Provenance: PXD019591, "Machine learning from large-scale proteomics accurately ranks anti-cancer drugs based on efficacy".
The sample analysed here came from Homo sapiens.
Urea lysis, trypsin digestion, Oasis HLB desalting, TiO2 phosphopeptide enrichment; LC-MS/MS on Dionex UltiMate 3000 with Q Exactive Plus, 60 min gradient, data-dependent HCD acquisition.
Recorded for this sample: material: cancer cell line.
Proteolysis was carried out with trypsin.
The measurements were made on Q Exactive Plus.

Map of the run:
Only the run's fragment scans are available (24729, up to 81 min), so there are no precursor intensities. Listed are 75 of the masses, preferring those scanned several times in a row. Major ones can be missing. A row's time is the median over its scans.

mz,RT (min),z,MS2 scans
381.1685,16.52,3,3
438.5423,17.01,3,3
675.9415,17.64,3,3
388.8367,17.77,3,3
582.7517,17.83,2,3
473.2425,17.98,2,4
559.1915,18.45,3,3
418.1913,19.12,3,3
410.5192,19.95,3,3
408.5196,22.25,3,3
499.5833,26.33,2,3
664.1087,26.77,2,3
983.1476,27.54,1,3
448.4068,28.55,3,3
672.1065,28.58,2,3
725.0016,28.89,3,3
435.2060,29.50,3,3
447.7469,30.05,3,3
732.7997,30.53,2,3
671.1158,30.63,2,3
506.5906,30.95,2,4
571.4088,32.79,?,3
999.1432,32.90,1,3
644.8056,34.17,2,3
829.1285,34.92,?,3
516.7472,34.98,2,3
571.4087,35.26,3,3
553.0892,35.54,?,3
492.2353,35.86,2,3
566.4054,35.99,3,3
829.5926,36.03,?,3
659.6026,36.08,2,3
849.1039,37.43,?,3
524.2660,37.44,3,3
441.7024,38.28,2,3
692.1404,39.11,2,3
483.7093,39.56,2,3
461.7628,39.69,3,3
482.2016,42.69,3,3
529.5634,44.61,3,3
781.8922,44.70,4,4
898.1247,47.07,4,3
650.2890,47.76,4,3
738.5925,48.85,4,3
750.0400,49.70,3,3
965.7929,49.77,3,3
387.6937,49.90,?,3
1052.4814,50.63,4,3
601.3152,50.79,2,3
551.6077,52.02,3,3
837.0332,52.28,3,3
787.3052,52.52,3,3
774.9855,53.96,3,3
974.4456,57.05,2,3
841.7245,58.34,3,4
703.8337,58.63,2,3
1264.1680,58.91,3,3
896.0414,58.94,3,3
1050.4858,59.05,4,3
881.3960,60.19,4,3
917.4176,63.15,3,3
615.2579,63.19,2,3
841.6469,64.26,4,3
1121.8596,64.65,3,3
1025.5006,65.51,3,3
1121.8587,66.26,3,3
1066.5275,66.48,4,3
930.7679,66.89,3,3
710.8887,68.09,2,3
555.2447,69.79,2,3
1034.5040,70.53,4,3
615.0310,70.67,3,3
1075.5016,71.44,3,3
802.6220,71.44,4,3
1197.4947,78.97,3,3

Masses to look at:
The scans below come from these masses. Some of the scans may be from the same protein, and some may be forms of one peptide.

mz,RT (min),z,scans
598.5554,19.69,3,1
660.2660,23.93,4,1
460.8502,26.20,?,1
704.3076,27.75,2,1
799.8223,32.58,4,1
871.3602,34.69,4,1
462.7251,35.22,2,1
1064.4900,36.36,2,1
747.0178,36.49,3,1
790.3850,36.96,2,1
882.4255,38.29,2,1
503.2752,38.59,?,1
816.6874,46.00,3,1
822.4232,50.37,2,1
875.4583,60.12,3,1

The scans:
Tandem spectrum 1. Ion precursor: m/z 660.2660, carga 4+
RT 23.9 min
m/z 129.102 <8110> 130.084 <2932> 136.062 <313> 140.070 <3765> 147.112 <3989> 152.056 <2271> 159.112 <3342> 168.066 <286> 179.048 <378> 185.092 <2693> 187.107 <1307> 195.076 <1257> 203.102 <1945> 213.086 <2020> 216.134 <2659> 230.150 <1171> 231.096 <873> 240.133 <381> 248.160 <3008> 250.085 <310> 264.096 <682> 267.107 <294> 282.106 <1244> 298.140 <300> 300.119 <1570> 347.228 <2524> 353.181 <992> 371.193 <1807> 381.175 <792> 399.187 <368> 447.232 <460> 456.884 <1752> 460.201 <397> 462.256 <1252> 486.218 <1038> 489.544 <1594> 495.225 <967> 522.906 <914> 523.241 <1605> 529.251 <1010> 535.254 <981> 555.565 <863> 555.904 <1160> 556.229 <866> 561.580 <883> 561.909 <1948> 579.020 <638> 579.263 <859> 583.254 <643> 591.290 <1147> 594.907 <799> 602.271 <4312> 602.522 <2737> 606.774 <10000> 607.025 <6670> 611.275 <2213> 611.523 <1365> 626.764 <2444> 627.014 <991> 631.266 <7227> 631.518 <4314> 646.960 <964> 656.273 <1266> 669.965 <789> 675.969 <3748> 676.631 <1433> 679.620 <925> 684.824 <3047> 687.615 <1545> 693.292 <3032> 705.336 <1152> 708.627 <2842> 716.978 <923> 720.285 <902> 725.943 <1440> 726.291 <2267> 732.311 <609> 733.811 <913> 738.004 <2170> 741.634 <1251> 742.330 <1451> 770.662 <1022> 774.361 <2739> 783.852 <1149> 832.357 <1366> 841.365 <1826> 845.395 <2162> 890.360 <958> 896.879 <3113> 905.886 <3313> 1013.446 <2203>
Fragment annotation:
mz,ion
147.112,y1
248.160,y2
347.228,y3
462.256,y4
591.290,y5
705.336,y6
733.811,y12++
489.544,y12+++
231.096,b2
129.102,y1-H2O
130.084,y1-NH3
230.150,y2-H2O
774.361,y7-H3PO4
845.395,y8-H3PO4
656.273,y11-H2O++
684.824,y12-H3PO4++
742.330,y13-H3PO4++
890.360,y15-H2O++
213.086,b2-H2O
300.119,b3-H2O
399.187,b4-H2O
486.218,b5-H3PO4
203.102,a2
Hits:
* ETSVS[Phospho]KEDTDHEEKAS[Phospho]NEDVTK, about even
* ETS[Phospho]VSKEDTDHEEKAS[Phospho]NEDVTK, less likely
* ETSVSKEDT[Phospho]DHEEKAS[Phospho]NEDVTK, less likely
The doubt is over which residue is modified.
From: PC4 and SFRS1-interacting protein (PSIP1, O75475)

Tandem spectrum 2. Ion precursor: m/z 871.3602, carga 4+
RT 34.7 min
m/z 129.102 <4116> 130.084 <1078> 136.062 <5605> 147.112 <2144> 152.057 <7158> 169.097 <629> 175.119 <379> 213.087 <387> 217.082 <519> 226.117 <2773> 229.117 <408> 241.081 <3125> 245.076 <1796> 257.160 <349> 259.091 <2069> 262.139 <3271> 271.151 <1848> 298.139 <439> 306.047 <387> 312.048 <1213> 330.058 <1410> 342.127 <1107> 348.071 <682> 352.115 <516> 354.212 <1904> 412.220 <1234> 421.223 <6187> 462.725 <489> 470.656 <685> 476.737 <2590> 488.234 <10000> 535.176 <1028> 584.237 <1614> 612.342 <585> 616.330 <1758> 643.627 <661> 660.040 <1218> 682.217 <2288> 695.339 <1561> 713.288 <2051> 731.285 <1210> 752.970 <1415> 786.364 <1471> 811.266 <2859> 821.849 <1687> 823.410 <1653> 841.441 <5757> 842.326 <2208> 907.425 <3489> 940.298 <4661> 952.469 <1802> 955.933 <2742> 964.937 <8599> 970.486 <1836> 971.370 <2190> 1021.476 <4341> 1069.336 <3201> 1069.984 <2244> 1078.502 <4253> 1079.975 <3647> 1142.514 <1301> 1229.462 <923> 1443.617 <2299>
Fragment annotation:
mz,ion
147.112,y1
262.139,y2
488.234,y4
616.330,y5
841.441,y7
421.223,y7++
970.486,y8
1443.617,y12
786.364,y13++
907.425,y15++
964.937,y16++
643.627,y16+++
1021.476,y17++
1078.502,y18++
271.151,b2
682.217,b5
811.266,b6
940.298,b7
470.656,b7++
1069.336,b8
535.176,b8++
129.102,y1-H2O
130.084,y1-NH3
412.220,y7-H2O++
952.469,y8-H2O
476.737,y8-H2O++
955.933,y16-H2O++
1069.984,y18-NH3++
584.237,b5-H3PO4
713.288,b6-H3PO4
842.326,b7-H3PO4
971.370,b8-H3PO4
1229.462,b10-H3PO4
217.082,internal ED-CO
226.117,internal PQ
229.117,internal ID
241.081,internal EE-H2O
245.076,internal ED
257.160,internal QK
259.091,internal EE
342.127,internal DEP
354.212,internal PQK
695.339,internal PQKPED
Hits:
* NRS[Phospho]EDEEEEENIDLEKNDEDEPQKPEDK, almost certain
From: Iroquois-class homeodomain protein IRX-5 (IRX5, P78411)

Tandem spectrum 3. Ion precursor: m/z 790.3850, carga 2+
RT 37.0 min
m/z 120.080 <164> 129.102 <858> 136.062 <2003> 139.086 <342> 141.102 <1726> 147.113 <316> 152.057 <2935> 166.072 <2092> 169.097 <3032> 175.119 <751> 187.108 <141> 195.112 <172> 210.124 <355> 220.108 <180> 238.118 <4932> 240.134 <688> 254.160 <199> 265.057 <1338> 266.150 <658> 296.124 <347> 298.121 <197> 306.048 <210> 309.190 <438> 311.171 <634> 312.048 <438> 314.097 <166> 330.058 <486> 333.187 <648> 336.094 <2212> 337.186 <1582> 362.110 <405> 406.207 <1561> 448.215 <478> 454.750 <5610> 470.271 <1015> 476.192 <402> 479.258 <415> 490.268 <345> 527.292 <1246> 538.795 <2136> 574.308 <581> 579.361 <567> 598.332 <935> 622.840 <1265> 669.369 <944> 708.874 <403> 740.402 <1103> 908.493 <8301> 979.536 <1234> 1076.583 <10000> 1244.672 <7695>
Fragment annotation:
mz,ion
175.119,y1
470.271,y4
527.292,y5
598.332,y6
669.369,y7
740.402,y8
908.493,y10
454.750,y10++
979.536,y11
490.268,y11++
1076.583,y12
538.795,y12++
574.308,y13++
1244.672,y14
622.840,y14++
265.057,b2
336.094,b3
238.118,b3-H3PO4
406.207,b5-H3PO4
141.102,internal PA-CO
169.097,internal PA
195.112,internal PP
240.134,internal APA
266.150,internal PAP
311.171,internal APAA
337.186,internal PAPA
479.258,internal PAPAAA
Hits:
* S[Phospho]PAPAPAPAAAAGPPTR, almost certain
From: Splicing factor, arginine/serine-rich 19 (SCAF1, Q9H7N4)

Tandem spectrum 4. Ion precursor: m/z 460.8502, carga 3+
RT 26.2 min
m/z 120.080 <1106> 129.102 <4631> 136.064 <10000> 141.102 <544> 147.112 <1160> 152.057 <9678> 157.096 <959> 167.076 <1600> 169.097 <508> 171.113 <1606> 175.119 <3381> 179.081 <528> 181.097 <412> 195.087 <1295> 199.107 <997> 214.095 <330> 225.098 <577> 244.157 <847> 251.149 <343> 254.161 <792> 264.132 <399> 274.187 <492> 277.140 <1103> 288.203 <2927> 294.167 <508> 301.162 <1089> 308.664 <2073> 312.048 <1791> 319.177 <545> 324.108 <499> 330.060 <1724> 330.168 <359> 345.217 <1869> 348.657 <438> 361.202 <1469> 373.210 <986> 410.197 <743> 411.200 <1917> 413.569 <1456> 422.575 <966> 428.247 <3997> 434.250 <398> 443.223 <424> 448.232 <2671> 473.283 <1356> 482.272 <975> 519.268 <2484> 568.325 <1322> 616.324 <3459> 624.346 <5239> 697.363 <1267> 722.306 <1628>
Fragment annotation:
mz,ion
175.119,y1
448.232,y3
519.268,y4
616.324,y5
308.664,y5++
195.087,b2
Hits:
* GHSSDS[Phospho]NPAIC[Carbamidomethyl]R, less likely
* GHS[Phospho]SDSNPAIC[Carbamidomethyl]R, less likely
* GHSS[Phospho]DSNPAIC[Carbamidomethyl]R, less likely
The doubt is over which residue is modified.
From: RRP12-like protein (RRP12, Q5JTH9)

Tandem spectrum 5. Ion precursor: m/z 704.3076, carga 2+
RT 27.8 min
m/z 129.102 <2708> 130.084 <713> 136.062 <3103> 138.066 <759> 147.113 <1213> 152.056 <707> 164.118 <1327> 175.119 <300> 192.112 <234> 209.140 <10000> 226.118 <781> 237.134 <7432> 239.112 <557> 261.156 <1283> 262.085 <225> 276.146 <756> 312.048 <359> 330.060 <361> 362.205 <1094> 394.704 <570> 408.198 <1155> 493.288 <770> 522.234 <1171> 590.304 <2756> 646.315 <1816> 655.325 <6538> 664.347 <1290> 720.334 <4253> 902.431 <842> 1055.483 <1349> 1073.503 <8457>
Fragment annotation:
mz,ion
147.113,y1
261.156,y2
362.205,y3
522.234,y4
720.334,y6
237.134,b2
408.198,b4
129.102,y1-H2O
130.084,y1-NH3
1073.503,y10-H3PO4
276.146,b3-H2O
590.304,b6-H3PO4
394.704,b8-H3PO4++
209.140,a2
655.325,precursor-H3PO4++
262.085,internal TC[Carbamidomethyl]
Hits:
* HVGNIS[Phospho]PTC[Carbamidomethyl]TNK, almost certain
From: RNA-binding protein 4 (RBM4, Q9BWF3)

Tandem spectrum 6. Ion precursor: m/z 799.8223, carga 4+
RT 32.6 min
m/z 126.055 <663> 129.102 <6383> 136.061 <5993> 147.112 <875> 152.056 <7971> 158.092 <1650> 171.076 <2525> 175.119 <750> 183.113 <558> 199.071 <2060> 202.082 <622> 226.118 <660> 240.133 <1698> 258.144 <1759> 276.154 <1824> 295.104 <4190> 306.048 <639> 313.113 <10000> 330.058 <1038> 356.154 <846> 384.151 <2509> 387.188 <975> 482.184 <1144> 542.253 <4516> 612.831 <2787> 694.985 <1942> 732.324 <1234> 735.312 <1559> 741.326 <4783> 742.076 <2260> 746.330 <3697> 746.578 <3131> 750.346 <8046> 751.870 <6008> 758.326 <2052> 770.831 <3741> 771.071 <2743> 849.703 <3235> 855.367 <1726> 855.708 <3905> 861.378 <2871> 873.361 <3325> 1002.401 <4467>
Fragment annotation:
mz,ion
147.112,y1
276.154,y2
542.253,y4
758.326,y6
873.361,y7
1002.401,y8
129.102,y1-H2O
258.144,y2-H2O
387.188,y3-H2O
199.071,b2-NH3
313.113,b3-NH3
384.151,b4-NH3
Hits:
* QSNAS[Phospho]SDVEVEEKETSVS[Phospho]KEDTDHEEK, less likely
* QSNAS[Phospho]SDVEVEEKETS[Phospho]VSKEDTDHEEK, less likely
* QSNASS[Phospho]DVEVEEKETSVS[Phospho]KEDTDHEEK, less likely
* QSNASS[Phospho]DVEVEEKETS[Phospho]VSKEDTDHEEK, less likely
The doubt is over which residue is modified.
From: PC4 and SFRS1-interacting protein (PSIP1, O75475), if the peptide is right

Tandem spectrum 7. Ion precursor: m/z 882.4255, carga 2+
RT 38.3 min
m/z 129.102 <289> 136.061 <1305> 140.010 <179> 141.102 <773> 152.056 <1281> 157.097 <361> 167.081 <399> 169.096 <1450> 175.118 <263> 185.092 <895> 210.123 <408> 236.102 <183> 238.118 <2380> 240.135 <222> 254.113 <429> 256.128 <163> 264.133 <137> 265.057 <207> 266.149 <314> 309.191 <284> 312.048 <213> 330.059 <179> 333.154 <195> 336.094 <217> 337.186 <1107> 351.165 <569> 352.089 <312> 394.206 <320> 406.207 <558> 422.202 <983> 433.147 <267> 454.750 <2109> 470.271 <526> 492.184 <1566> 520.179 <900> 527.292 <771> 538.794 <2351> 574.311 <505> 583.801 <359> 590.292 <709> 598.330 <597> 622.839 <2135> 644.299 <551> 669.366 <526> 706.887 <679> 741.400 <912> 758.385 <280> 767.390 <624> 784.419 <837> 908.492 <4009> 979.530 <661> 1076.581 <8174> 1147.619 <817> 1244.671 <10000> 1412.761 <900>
Relative to scan 3, the neutral mass is about 184.08 Da heavier. Shared peaks include scan 3's y10, y10++, y11, y12, y12++, y13++, y14 and y14++. Shifted by that mass: scan 3's b3 to 520.179 (b5 here).
Fragment annotation:
mz,ion
175.118,y1
470.271,y4
527.292,y5
598.330,y6
669.366,y7
908.492,y10
454.750,y10++
979.530,y11
1076.581,y12
538.794,y12++
1147.619,y13
574.311,y13++
1244.671,y14
622.839,y14++
1412.761,y16
706.887,y16++
185.092,b2
352.089,b3
520.179,b5
741.400,y17-H3PO4++
167.081,b2-H2O
254.113,b3-H3PO4
351.165,b4-H3PO4
422.202,b5-H3PO4
590.292,b7-H3PO4
758.385,b9-H3PO4
157.097,a2
492.184,a5
141.102,internal PA-CO
169.096,internal PA
240.135,internal APA
265.057,internal PS[Phospho]
266.149,internal PAP
336.094,internal S[Phospho]PA
337.186,internal PAPA
433.147,internal PS[Phospho]PA
Hits:
* SPS[Phospho]PAPAPAPAAAAGPPTR, highly likely
* S[Phospho]PSPAPAPAPAAAAGPPTR, less likely
The doubt is over which residue is modified.
From: Splicing factor, arginine/serine-rich 19 (SCAF1, Q9H7N4)

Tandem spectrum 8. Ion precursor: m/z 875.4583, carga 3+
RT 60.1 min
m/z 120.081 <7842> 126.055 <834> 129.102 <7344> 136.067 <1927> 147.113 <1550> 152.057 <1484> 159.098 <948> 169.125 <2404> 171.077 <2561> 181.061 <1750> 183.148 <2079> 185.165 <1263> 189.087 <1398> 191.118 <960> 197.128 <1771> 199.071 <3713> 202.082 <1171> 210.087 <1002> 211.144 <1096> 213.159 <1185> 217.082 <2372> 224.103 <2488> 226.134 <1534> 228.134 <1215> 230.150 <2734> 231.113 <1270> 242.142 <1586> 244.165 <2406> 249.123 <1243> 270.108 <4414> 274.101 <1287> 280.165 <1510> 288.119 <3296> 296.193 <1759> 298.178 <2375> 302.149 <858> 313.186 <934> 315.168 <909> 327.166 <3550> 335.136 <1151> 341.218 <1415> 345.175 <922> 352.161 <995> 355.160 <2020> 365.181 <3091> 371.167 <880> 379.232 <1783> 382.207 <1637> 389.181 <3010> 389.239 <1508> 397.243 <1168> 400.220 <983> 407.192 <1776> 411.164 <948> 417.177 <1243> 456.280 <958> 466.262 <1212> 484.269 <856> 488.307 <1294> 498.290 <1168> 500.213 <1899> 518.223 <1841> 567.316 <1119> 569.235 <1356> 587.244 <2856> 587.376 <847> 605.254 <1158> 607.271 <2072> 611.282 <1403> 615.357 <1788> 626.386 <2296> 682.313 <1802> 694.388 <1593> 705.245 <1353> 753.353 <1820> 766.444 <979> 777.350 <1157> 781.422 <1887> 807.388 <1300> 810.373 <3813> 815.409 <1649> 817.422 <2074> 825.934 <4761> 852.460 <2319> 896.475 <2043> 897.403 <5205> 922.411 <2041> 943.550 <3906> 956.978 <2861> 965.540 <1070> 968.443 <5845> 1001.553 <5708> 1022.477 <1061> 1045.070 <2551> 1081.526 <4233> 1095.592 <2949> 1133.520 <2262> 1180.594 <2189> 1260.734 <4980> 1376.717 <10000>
Fragment annotation:
mz,ion
147.113,y1
244.165,y2
411.164,y3
611.282,y5
682.313,y6
753.353,y7
810.373,y8
897.403,y9
968.443,y10
1081.526,y11
1180.594,y12
1376.717,y14
896.475,y18++
1001.553,y20++
1045.070,y21++
1095.592,y22++
217.082,b2
288.119,b3
129.102,y1-H2O
313.186,y3-H3PO4
400.220,y4-H3PO4
199.071,b2-H2O
270.108,b3-H2O
417.177,b4-H2O
518.223,b5-H2O
605.254,b6-H2O
189.087,a2
280.165,internal SPI-H2O
298.178,internal SPI
397.243,internal PISV
407.192,internal SAFT
498.290,internal PISVT
626.386,internal PISVTK
120.081,imm. F
Hits:
* ESAFTSPISVTKPVVLASGAALSS[Phospho]PK, almost certain
From: Vasculin-like protein 1 (GPBP1L1, Q9HC44)

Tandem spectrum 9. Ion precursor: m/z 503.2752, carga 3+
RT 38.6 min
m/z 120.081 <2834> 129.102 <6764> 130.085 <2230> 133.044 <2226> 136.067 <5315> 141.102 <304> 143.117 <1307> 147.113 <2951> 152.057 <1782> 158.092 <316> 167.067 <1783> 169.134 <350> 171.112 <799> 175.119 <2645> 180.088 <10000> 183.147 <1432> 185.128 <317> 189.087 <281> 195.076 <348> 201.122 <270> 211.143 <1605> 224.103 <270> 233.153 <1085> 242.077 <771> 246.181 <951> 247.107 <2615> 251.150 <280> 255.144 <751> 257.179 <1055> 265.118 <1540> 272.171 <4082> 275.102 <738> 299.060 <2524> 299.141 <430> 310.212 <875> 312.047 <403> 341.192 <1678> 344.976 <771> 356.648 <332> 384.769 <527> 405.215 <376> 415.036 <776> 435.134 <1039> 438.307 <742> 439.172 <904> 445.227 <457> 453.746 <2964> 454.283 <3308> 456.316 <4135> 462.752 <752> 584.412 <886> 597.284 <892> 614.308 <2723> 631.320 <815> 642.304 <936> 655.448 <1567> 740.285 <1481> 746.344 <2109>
Fragment annotation:
mz,ion
147.113,y1
246.181,y2
456.316,y4
584.412,y5
655.448,y6
384.769,y7++
740.285,b6
129.102,y1-H2O
130.085,y1-NH3
438.307,y4-H2O
642.304,b6-H3PO4
Hits:
* KT[Phospho]SEVDLAKPLVK, more likely than not
* KTS[Phospho]EVDLAKPLVK, less likely
The doubt is over which residue is modified.
From: Programmed cell death 6-interacting protein (PDCD6IP, Q8WUM4)

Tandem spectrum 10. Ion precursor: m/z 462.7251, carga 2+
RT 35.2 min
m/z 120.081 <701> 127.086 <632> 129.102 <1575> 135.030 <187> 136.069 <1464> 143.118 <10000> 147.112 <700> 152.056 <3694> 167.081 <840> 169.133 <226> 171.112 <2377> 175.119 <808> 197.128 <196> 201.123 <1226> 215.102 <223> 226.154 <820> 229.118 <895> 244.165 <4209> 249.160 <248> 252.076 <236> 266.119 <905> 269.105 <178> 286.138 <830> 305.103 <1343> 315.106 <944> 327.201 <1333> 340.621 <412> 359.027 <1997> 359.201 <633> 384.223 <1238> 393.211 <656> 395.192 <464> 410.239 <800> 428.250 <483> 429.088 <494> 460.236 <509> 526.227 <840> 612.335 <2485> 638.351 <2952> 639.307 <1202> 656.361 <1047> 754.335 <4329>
Fragment annotation:
mz,ion
147.112,y1
244.165,y2
526.227,y4
639.307,y5
754.335,y6
171.112,b2
286.138,b3
129.102,y1-H2O
226.154,y2-H2O
327.201,y3-H3PO4
428.250,y4-H3PO4
656.361,y6-H3PO4
143.118,a2
201.123,internal DI-CO
215.102,internal VD
229.118,internal DI
Hits:
* AVDITT[Phospho]PK, highly likely
From: PC4 and SFRS1-interacting protein (PSIP1, O75475)

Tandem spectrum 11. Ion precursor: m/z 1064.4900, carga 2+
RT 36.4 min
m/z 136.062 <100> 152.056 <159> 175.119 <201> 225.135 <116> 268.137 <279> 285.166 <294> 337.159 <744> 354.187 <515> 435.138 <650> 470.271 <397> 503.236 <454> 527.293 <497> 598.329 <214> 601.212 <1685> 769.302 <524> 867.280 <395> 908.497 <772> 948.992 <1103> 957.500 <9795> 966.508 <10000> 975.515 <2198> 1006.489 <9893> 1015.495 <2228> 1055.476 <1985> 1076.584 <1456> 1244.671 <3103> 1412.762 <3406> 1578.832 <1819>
Relative to scan 7, this peptide measures about 364.13 Da heavier. Recurring here: that scan's y1, y4, y5, y6, y10, y12, y14 and y16.
Fragment annotation:
mz,ion
175.119,y1
470.271,y4
527.293,y5
598.329,y6
908.497,y10
1076.584,y12
1244.671,y14
1412.762,y16
285.166,b2
1578.832,y18-H3PO4
268.137,b2-NH3
354.187,b3-H3PO4
435.138,b3-NH3
867.280,b7-NH3
1015.495,precursor-H3PO4++
1055.476,precursor-H2O++
Hits:
* QRS[Phospho]PS[Phospho]PAPAPAPAAAAGPPTR, almost certain
From: Splicing factor, arginine/serine-rich 19 (SCAF1, Q9H7N4)

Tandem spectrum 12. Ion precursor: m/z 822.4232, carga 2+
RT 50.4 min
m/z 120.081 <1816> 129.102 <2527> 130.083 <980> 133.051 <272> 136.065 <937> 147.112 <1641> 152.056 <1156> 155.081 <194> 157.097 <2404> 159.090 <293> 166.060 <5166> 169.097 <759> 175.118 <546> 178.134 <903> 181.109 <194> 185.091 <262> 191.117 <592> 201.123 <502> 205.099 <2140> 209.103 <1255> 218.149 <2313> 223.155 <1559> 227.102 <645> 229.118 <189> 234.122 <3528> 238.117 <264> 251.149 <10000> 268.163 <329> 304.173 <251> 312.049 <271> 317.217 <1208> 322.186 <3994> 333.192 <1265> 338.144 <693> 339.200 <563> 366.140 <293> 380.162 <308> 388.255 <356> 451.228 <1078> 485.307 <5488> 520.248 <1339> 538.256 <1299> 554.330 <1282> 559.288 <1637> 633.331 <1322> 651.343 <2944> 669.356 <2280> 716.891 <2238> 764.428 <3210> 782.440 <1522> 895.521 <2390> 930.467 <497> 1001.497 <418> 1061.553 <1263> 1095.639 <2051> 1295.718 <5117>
Fragment annotation:
mz,ion
147.112,y1
218.149,y2
317.217,y3
388.255,y4
485.307,y5
251.149,b2
322.186,b3
451.228,b4
538.256,b5
651.343,b6
764.428,b7
129.102,y1-H2O
201.123,y2-NH3
554.330,y6-H3PO4
669.356,y7-H3PO4
782.440,y8-H3PO4
895.521,y9-H3PO4
1095.639,y11-H3PO4
1295.718,y13-H3PO4
716.891,y14-H3PO4++
304.173,b3-H2O
520.248,b5-H2O
633.331,b6-H2O
1061.553,b10-H3PO4
223.155,a2
169.097,internal PA
181.109,internal HA-CO
209.103,internal HA
229.118,internal LD
268.163,internal PAV
338.144,internal HAE
339.200,internal PAVA
Hits:
* IHAESLLLDS[Phospho]PAVAK, almost certain
From: Oxysterol-binding protein-related protein 3 (OSBPL3, Q9H4L5)

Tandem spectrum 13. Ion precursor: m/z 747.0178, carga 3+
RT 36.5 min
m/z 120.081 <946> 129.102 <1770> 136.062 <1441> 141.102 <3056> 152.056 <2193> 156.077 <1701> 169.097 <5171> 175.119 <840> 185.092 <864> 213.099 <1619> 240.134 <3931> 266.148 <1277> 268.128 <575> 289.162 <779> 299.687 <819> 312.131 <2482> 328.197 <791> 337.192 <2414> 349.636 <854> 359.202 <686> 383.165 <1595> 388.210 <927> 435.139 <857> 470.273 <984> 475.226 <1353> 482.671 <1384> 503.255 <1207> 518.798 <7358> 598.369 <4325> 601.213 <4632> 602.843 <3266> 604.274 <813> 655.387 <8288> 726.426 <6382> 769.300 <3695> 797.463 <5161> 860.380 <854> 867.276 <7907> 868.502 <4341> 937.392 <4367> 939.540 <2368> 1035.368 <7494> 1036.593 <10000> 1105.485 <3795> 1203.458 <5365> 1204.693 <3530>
Fragment annotation:
mz,ion
598.369,y5
299.687,y5++
655.387,y6
328.197,y6++
726.426,y7
797.463,y8
868.502,y9
939.540,y10
470.273,y10++
1036.593,y11
518.798,y11++
1204.693,y13
602.843,y13++
435.139,b3
867.276,b7
482.671,b8++
1035.368,b9
1203.458,b11
129.102,y1-H2O
601.213,b5-H3PO4
349.636,b6-H3PO4++
769.300,b7-H3PO4
937.392,b9-H3PO4
1105.485,b11-H3PO4
141.102,internal PA-CO
169.097,internal PA
240.134,internal APA
266.148,internal PAP
Hits:
* [Gln->pyro-Glu]-QRS[Phospho]PS[Phospho]PAPAPAPAAAAGPPTRK, almost certain
From: Splicing factor, arginine/serine-rich 19 (SCAF1, Q9H7N4)

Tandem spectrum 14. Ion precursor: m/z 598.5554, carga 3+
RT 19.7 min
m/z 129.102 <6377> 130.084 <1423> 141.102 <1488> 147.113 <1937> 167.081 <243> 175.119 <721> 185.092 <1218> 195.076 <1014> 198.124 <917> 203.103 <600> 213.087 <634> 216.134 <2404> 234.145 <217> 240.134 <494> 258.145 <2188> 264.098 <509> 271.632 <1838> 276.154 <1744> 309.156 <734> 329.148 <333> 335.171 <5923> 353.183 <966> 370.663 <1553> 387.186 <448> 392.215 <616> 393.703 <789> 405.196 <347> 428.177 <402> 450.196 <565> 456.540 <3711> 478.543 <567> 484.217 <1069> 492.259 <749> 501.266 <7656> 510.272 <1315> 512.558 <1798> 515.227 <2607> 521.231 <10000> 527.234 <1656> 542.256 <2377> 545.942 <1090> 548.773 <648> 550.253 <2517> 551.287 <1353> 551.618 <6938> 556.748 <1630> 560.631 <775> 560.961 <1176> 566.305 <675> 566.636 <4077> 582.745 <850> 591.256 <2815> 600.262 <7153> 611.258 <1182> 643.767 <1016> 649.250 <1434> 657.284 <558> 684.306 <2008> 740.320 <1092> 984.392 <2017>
Fragment annotation:
mz,ion
147.113,y1
276.154,y2
405.196,y3
203.103,y3++
542.256,y4
271.632,y4++
657.284,y5
329.148,y5++
649.250,y10++
129.102,y1-H2O
130.084,y1-NH3
258.145,y2-H2O
387.186,y3-H2O
740.320,y6-H3PO4
370.663,y6-H3PO4++
428.177,y7-H3PO4++
984.392,y8-H3PO4
556.748,y9-H3PO4++
600.262,y10-H3PO4++
213.087,b2-H2O
Hits:
* ETS[Phospho]VSKEDT[Phospho]DHEEK, about even
* ET[Phospho]SVSKEDT[Phospho]DHEEK, about even
The doubt is over which residue is modified.
From: PC4 and SFRS1-interacting protein (PSIP1, O75475)

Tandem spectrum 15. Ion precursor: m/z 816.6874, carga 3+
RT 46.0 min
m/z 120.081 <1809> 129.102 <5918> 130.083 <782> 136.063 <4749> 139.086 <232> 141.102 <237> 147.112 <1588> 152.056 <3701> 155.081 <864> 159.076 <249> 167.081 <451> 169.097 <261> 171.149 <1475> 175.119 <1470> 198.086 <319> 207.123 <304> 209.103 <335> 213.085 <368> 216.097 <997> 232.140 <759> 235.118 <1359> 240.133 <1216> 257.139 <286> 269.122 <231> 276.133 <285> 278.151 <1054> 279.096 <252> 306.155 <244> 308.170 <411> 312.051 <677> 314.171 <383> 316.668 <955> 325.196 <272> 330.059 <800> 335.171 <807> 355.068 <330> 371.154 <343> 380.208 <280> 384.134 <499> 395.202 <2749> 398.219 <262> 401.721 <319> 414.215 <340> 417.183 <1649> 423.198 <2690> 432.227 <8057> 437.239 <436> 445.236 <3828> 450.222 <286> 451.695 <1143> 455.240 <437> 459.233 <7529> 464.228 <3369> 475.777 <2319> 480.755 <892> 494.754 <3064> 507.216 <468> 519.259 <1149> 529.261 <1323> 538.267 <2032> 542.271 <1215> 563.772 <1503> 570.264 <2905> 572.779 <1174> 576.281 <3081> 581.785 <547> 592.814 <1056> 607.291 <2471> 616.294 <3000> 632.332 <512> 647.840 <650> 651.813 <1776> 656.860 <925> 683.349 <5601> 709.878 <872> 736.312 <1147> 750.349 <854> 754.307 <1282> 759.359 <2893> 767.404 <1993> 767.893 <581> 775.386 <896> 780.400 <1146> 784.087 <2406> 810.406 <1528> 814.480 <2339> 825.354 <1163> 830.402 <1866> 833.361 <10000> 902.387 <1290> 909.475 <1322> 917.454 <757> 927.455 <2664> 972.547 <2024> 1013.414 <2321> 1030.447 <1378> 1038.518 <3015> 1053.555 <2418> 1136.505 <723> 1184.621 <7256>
Fragment annotation:
mz,ion
147.112,y1
278.151,y2
335.171,y3
432.227,y4
519.259,y5
576.281,y6
736.312,y7
833.361,y8
417.183,y8++
1013.414,y19++
423.198,b4
570.264,b5
683.349,b6
780.400,b7
917.454,b8
459.233,b8++
494.754,b9++
538.267,b10++
581.785,b11++
129.102,y1-H2O
414.215,y4-H2O
902.387,y9-H3PO4
451.695,y9-H3PO4++
1030.447,y10-H3PO4
450.222,b8-H2O++
529.261,b10-H2O++
572.779,b11-H2O++
616.294,b12-H2O++
651.813,b13-H2O++
759.359,b15-H3PO4++
395.202,a4
542.271,a5
155.081,internal PG
159.076,internal AS
207.123,internal PH-CO
209.103,internal HA
235.118,internal PH
306.155,internal PHA
308.170,internal GLH
398.219,internal LHF
455.240,internal GLHF
120.081,imm. F
Hits:
* DGLHFLPHASSSAQS[Phospho]PC[Carbamidomethyl]GSPGMK, about even
* DGLHFLPHASSS[Phospho]AQSPC[Carbamidomethyl]GSPGMK, less likely
* DGLHFLPHAS[Phospho]SSAQSPC[Carbamidomethyl]GSPGMK, less likely
* DGLHFLPHASS[Phospho]SAQSPC[Carbamidomethyl]GSPGMK, less likely
The doubt is over which residue is modified.
From: Girdin (CCDC88A, Q3V6T2)

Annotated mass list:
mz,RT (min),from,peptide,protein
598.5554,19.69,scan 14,ETS[Phospho]VSKEDT[Phospho]DHEEK (site uncertain),PSIP1
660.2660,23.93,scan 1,ETSVS[Phospho]KEDTDHEEKAS[Phospho]NEDVTK (site uncertain),PSIP1
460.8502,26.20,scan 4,GHSSDS[Phospho]NPAIC[Carbamidomethyl]R (site uncertain),RRP12
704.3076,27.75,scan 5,HVGNIS[Phospho]PTC[Carbamidomethyl]TNK,RBM4
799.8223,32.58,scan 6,QSNAS[Phospho]SDVEVEEKETSVS[Phospho]KEDTDHEEK (only a guess),"PSIP1, if the peptide is right"
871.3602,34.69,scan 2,NRS[Phospho]EDEEEEENIDLEKNDEDEPQKPEDK,IRX5
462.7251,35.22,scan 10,AVDITT[Phospho]PK,PSIP1
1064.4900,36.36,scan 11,QRS[Phospho]PS[Phospho]PAPAPAPAAAAGPPTR,SCAF1
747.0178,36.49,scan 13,[Gln->pyro-Glu]-QRS[Phospho]PS[Phospho]PAPAPAPAAAAGPPTRK,SCAF1
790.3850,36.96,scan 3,S[Phospho]PAPAPAPAAAAGPPTR,SCAF1
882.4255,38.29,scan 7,SPS[Phospho]PAPAPAPAAAAGPPTR (site uncertain),SCAF1
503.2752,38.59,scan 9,KT[Phospho]SEVDLAKPLVK (site uncertain),PDCD6IP
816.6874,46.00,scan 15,DGLHFLPHASSSAQS[Phospho]PC[Carbamidomethyl]GSPGMK (site uncertain),CCDC88A
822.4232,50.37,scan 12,IHAESLLLDS[Phospho]PAVAK,OSBPL3
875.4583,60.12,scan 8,ESAFTSPISVTKPVVLASGAALSS[Phospho]PK,GPBP1L1

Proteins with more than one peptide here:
- Scans 1, 10 and 14: 3 peptides of PC4 and SFRS1-interacting protein (PSIP1, O75475). These scans cover residues 114-143 of its 530 residues. Scan 6 may belong here too.
- Scans 3, 7, 11 and 13: 4 peptides of Splicing factor, arginine/serine-rich 19 (SCAF1, Q9H7N4). These scans cover residues 496-517 of its 1312 residues.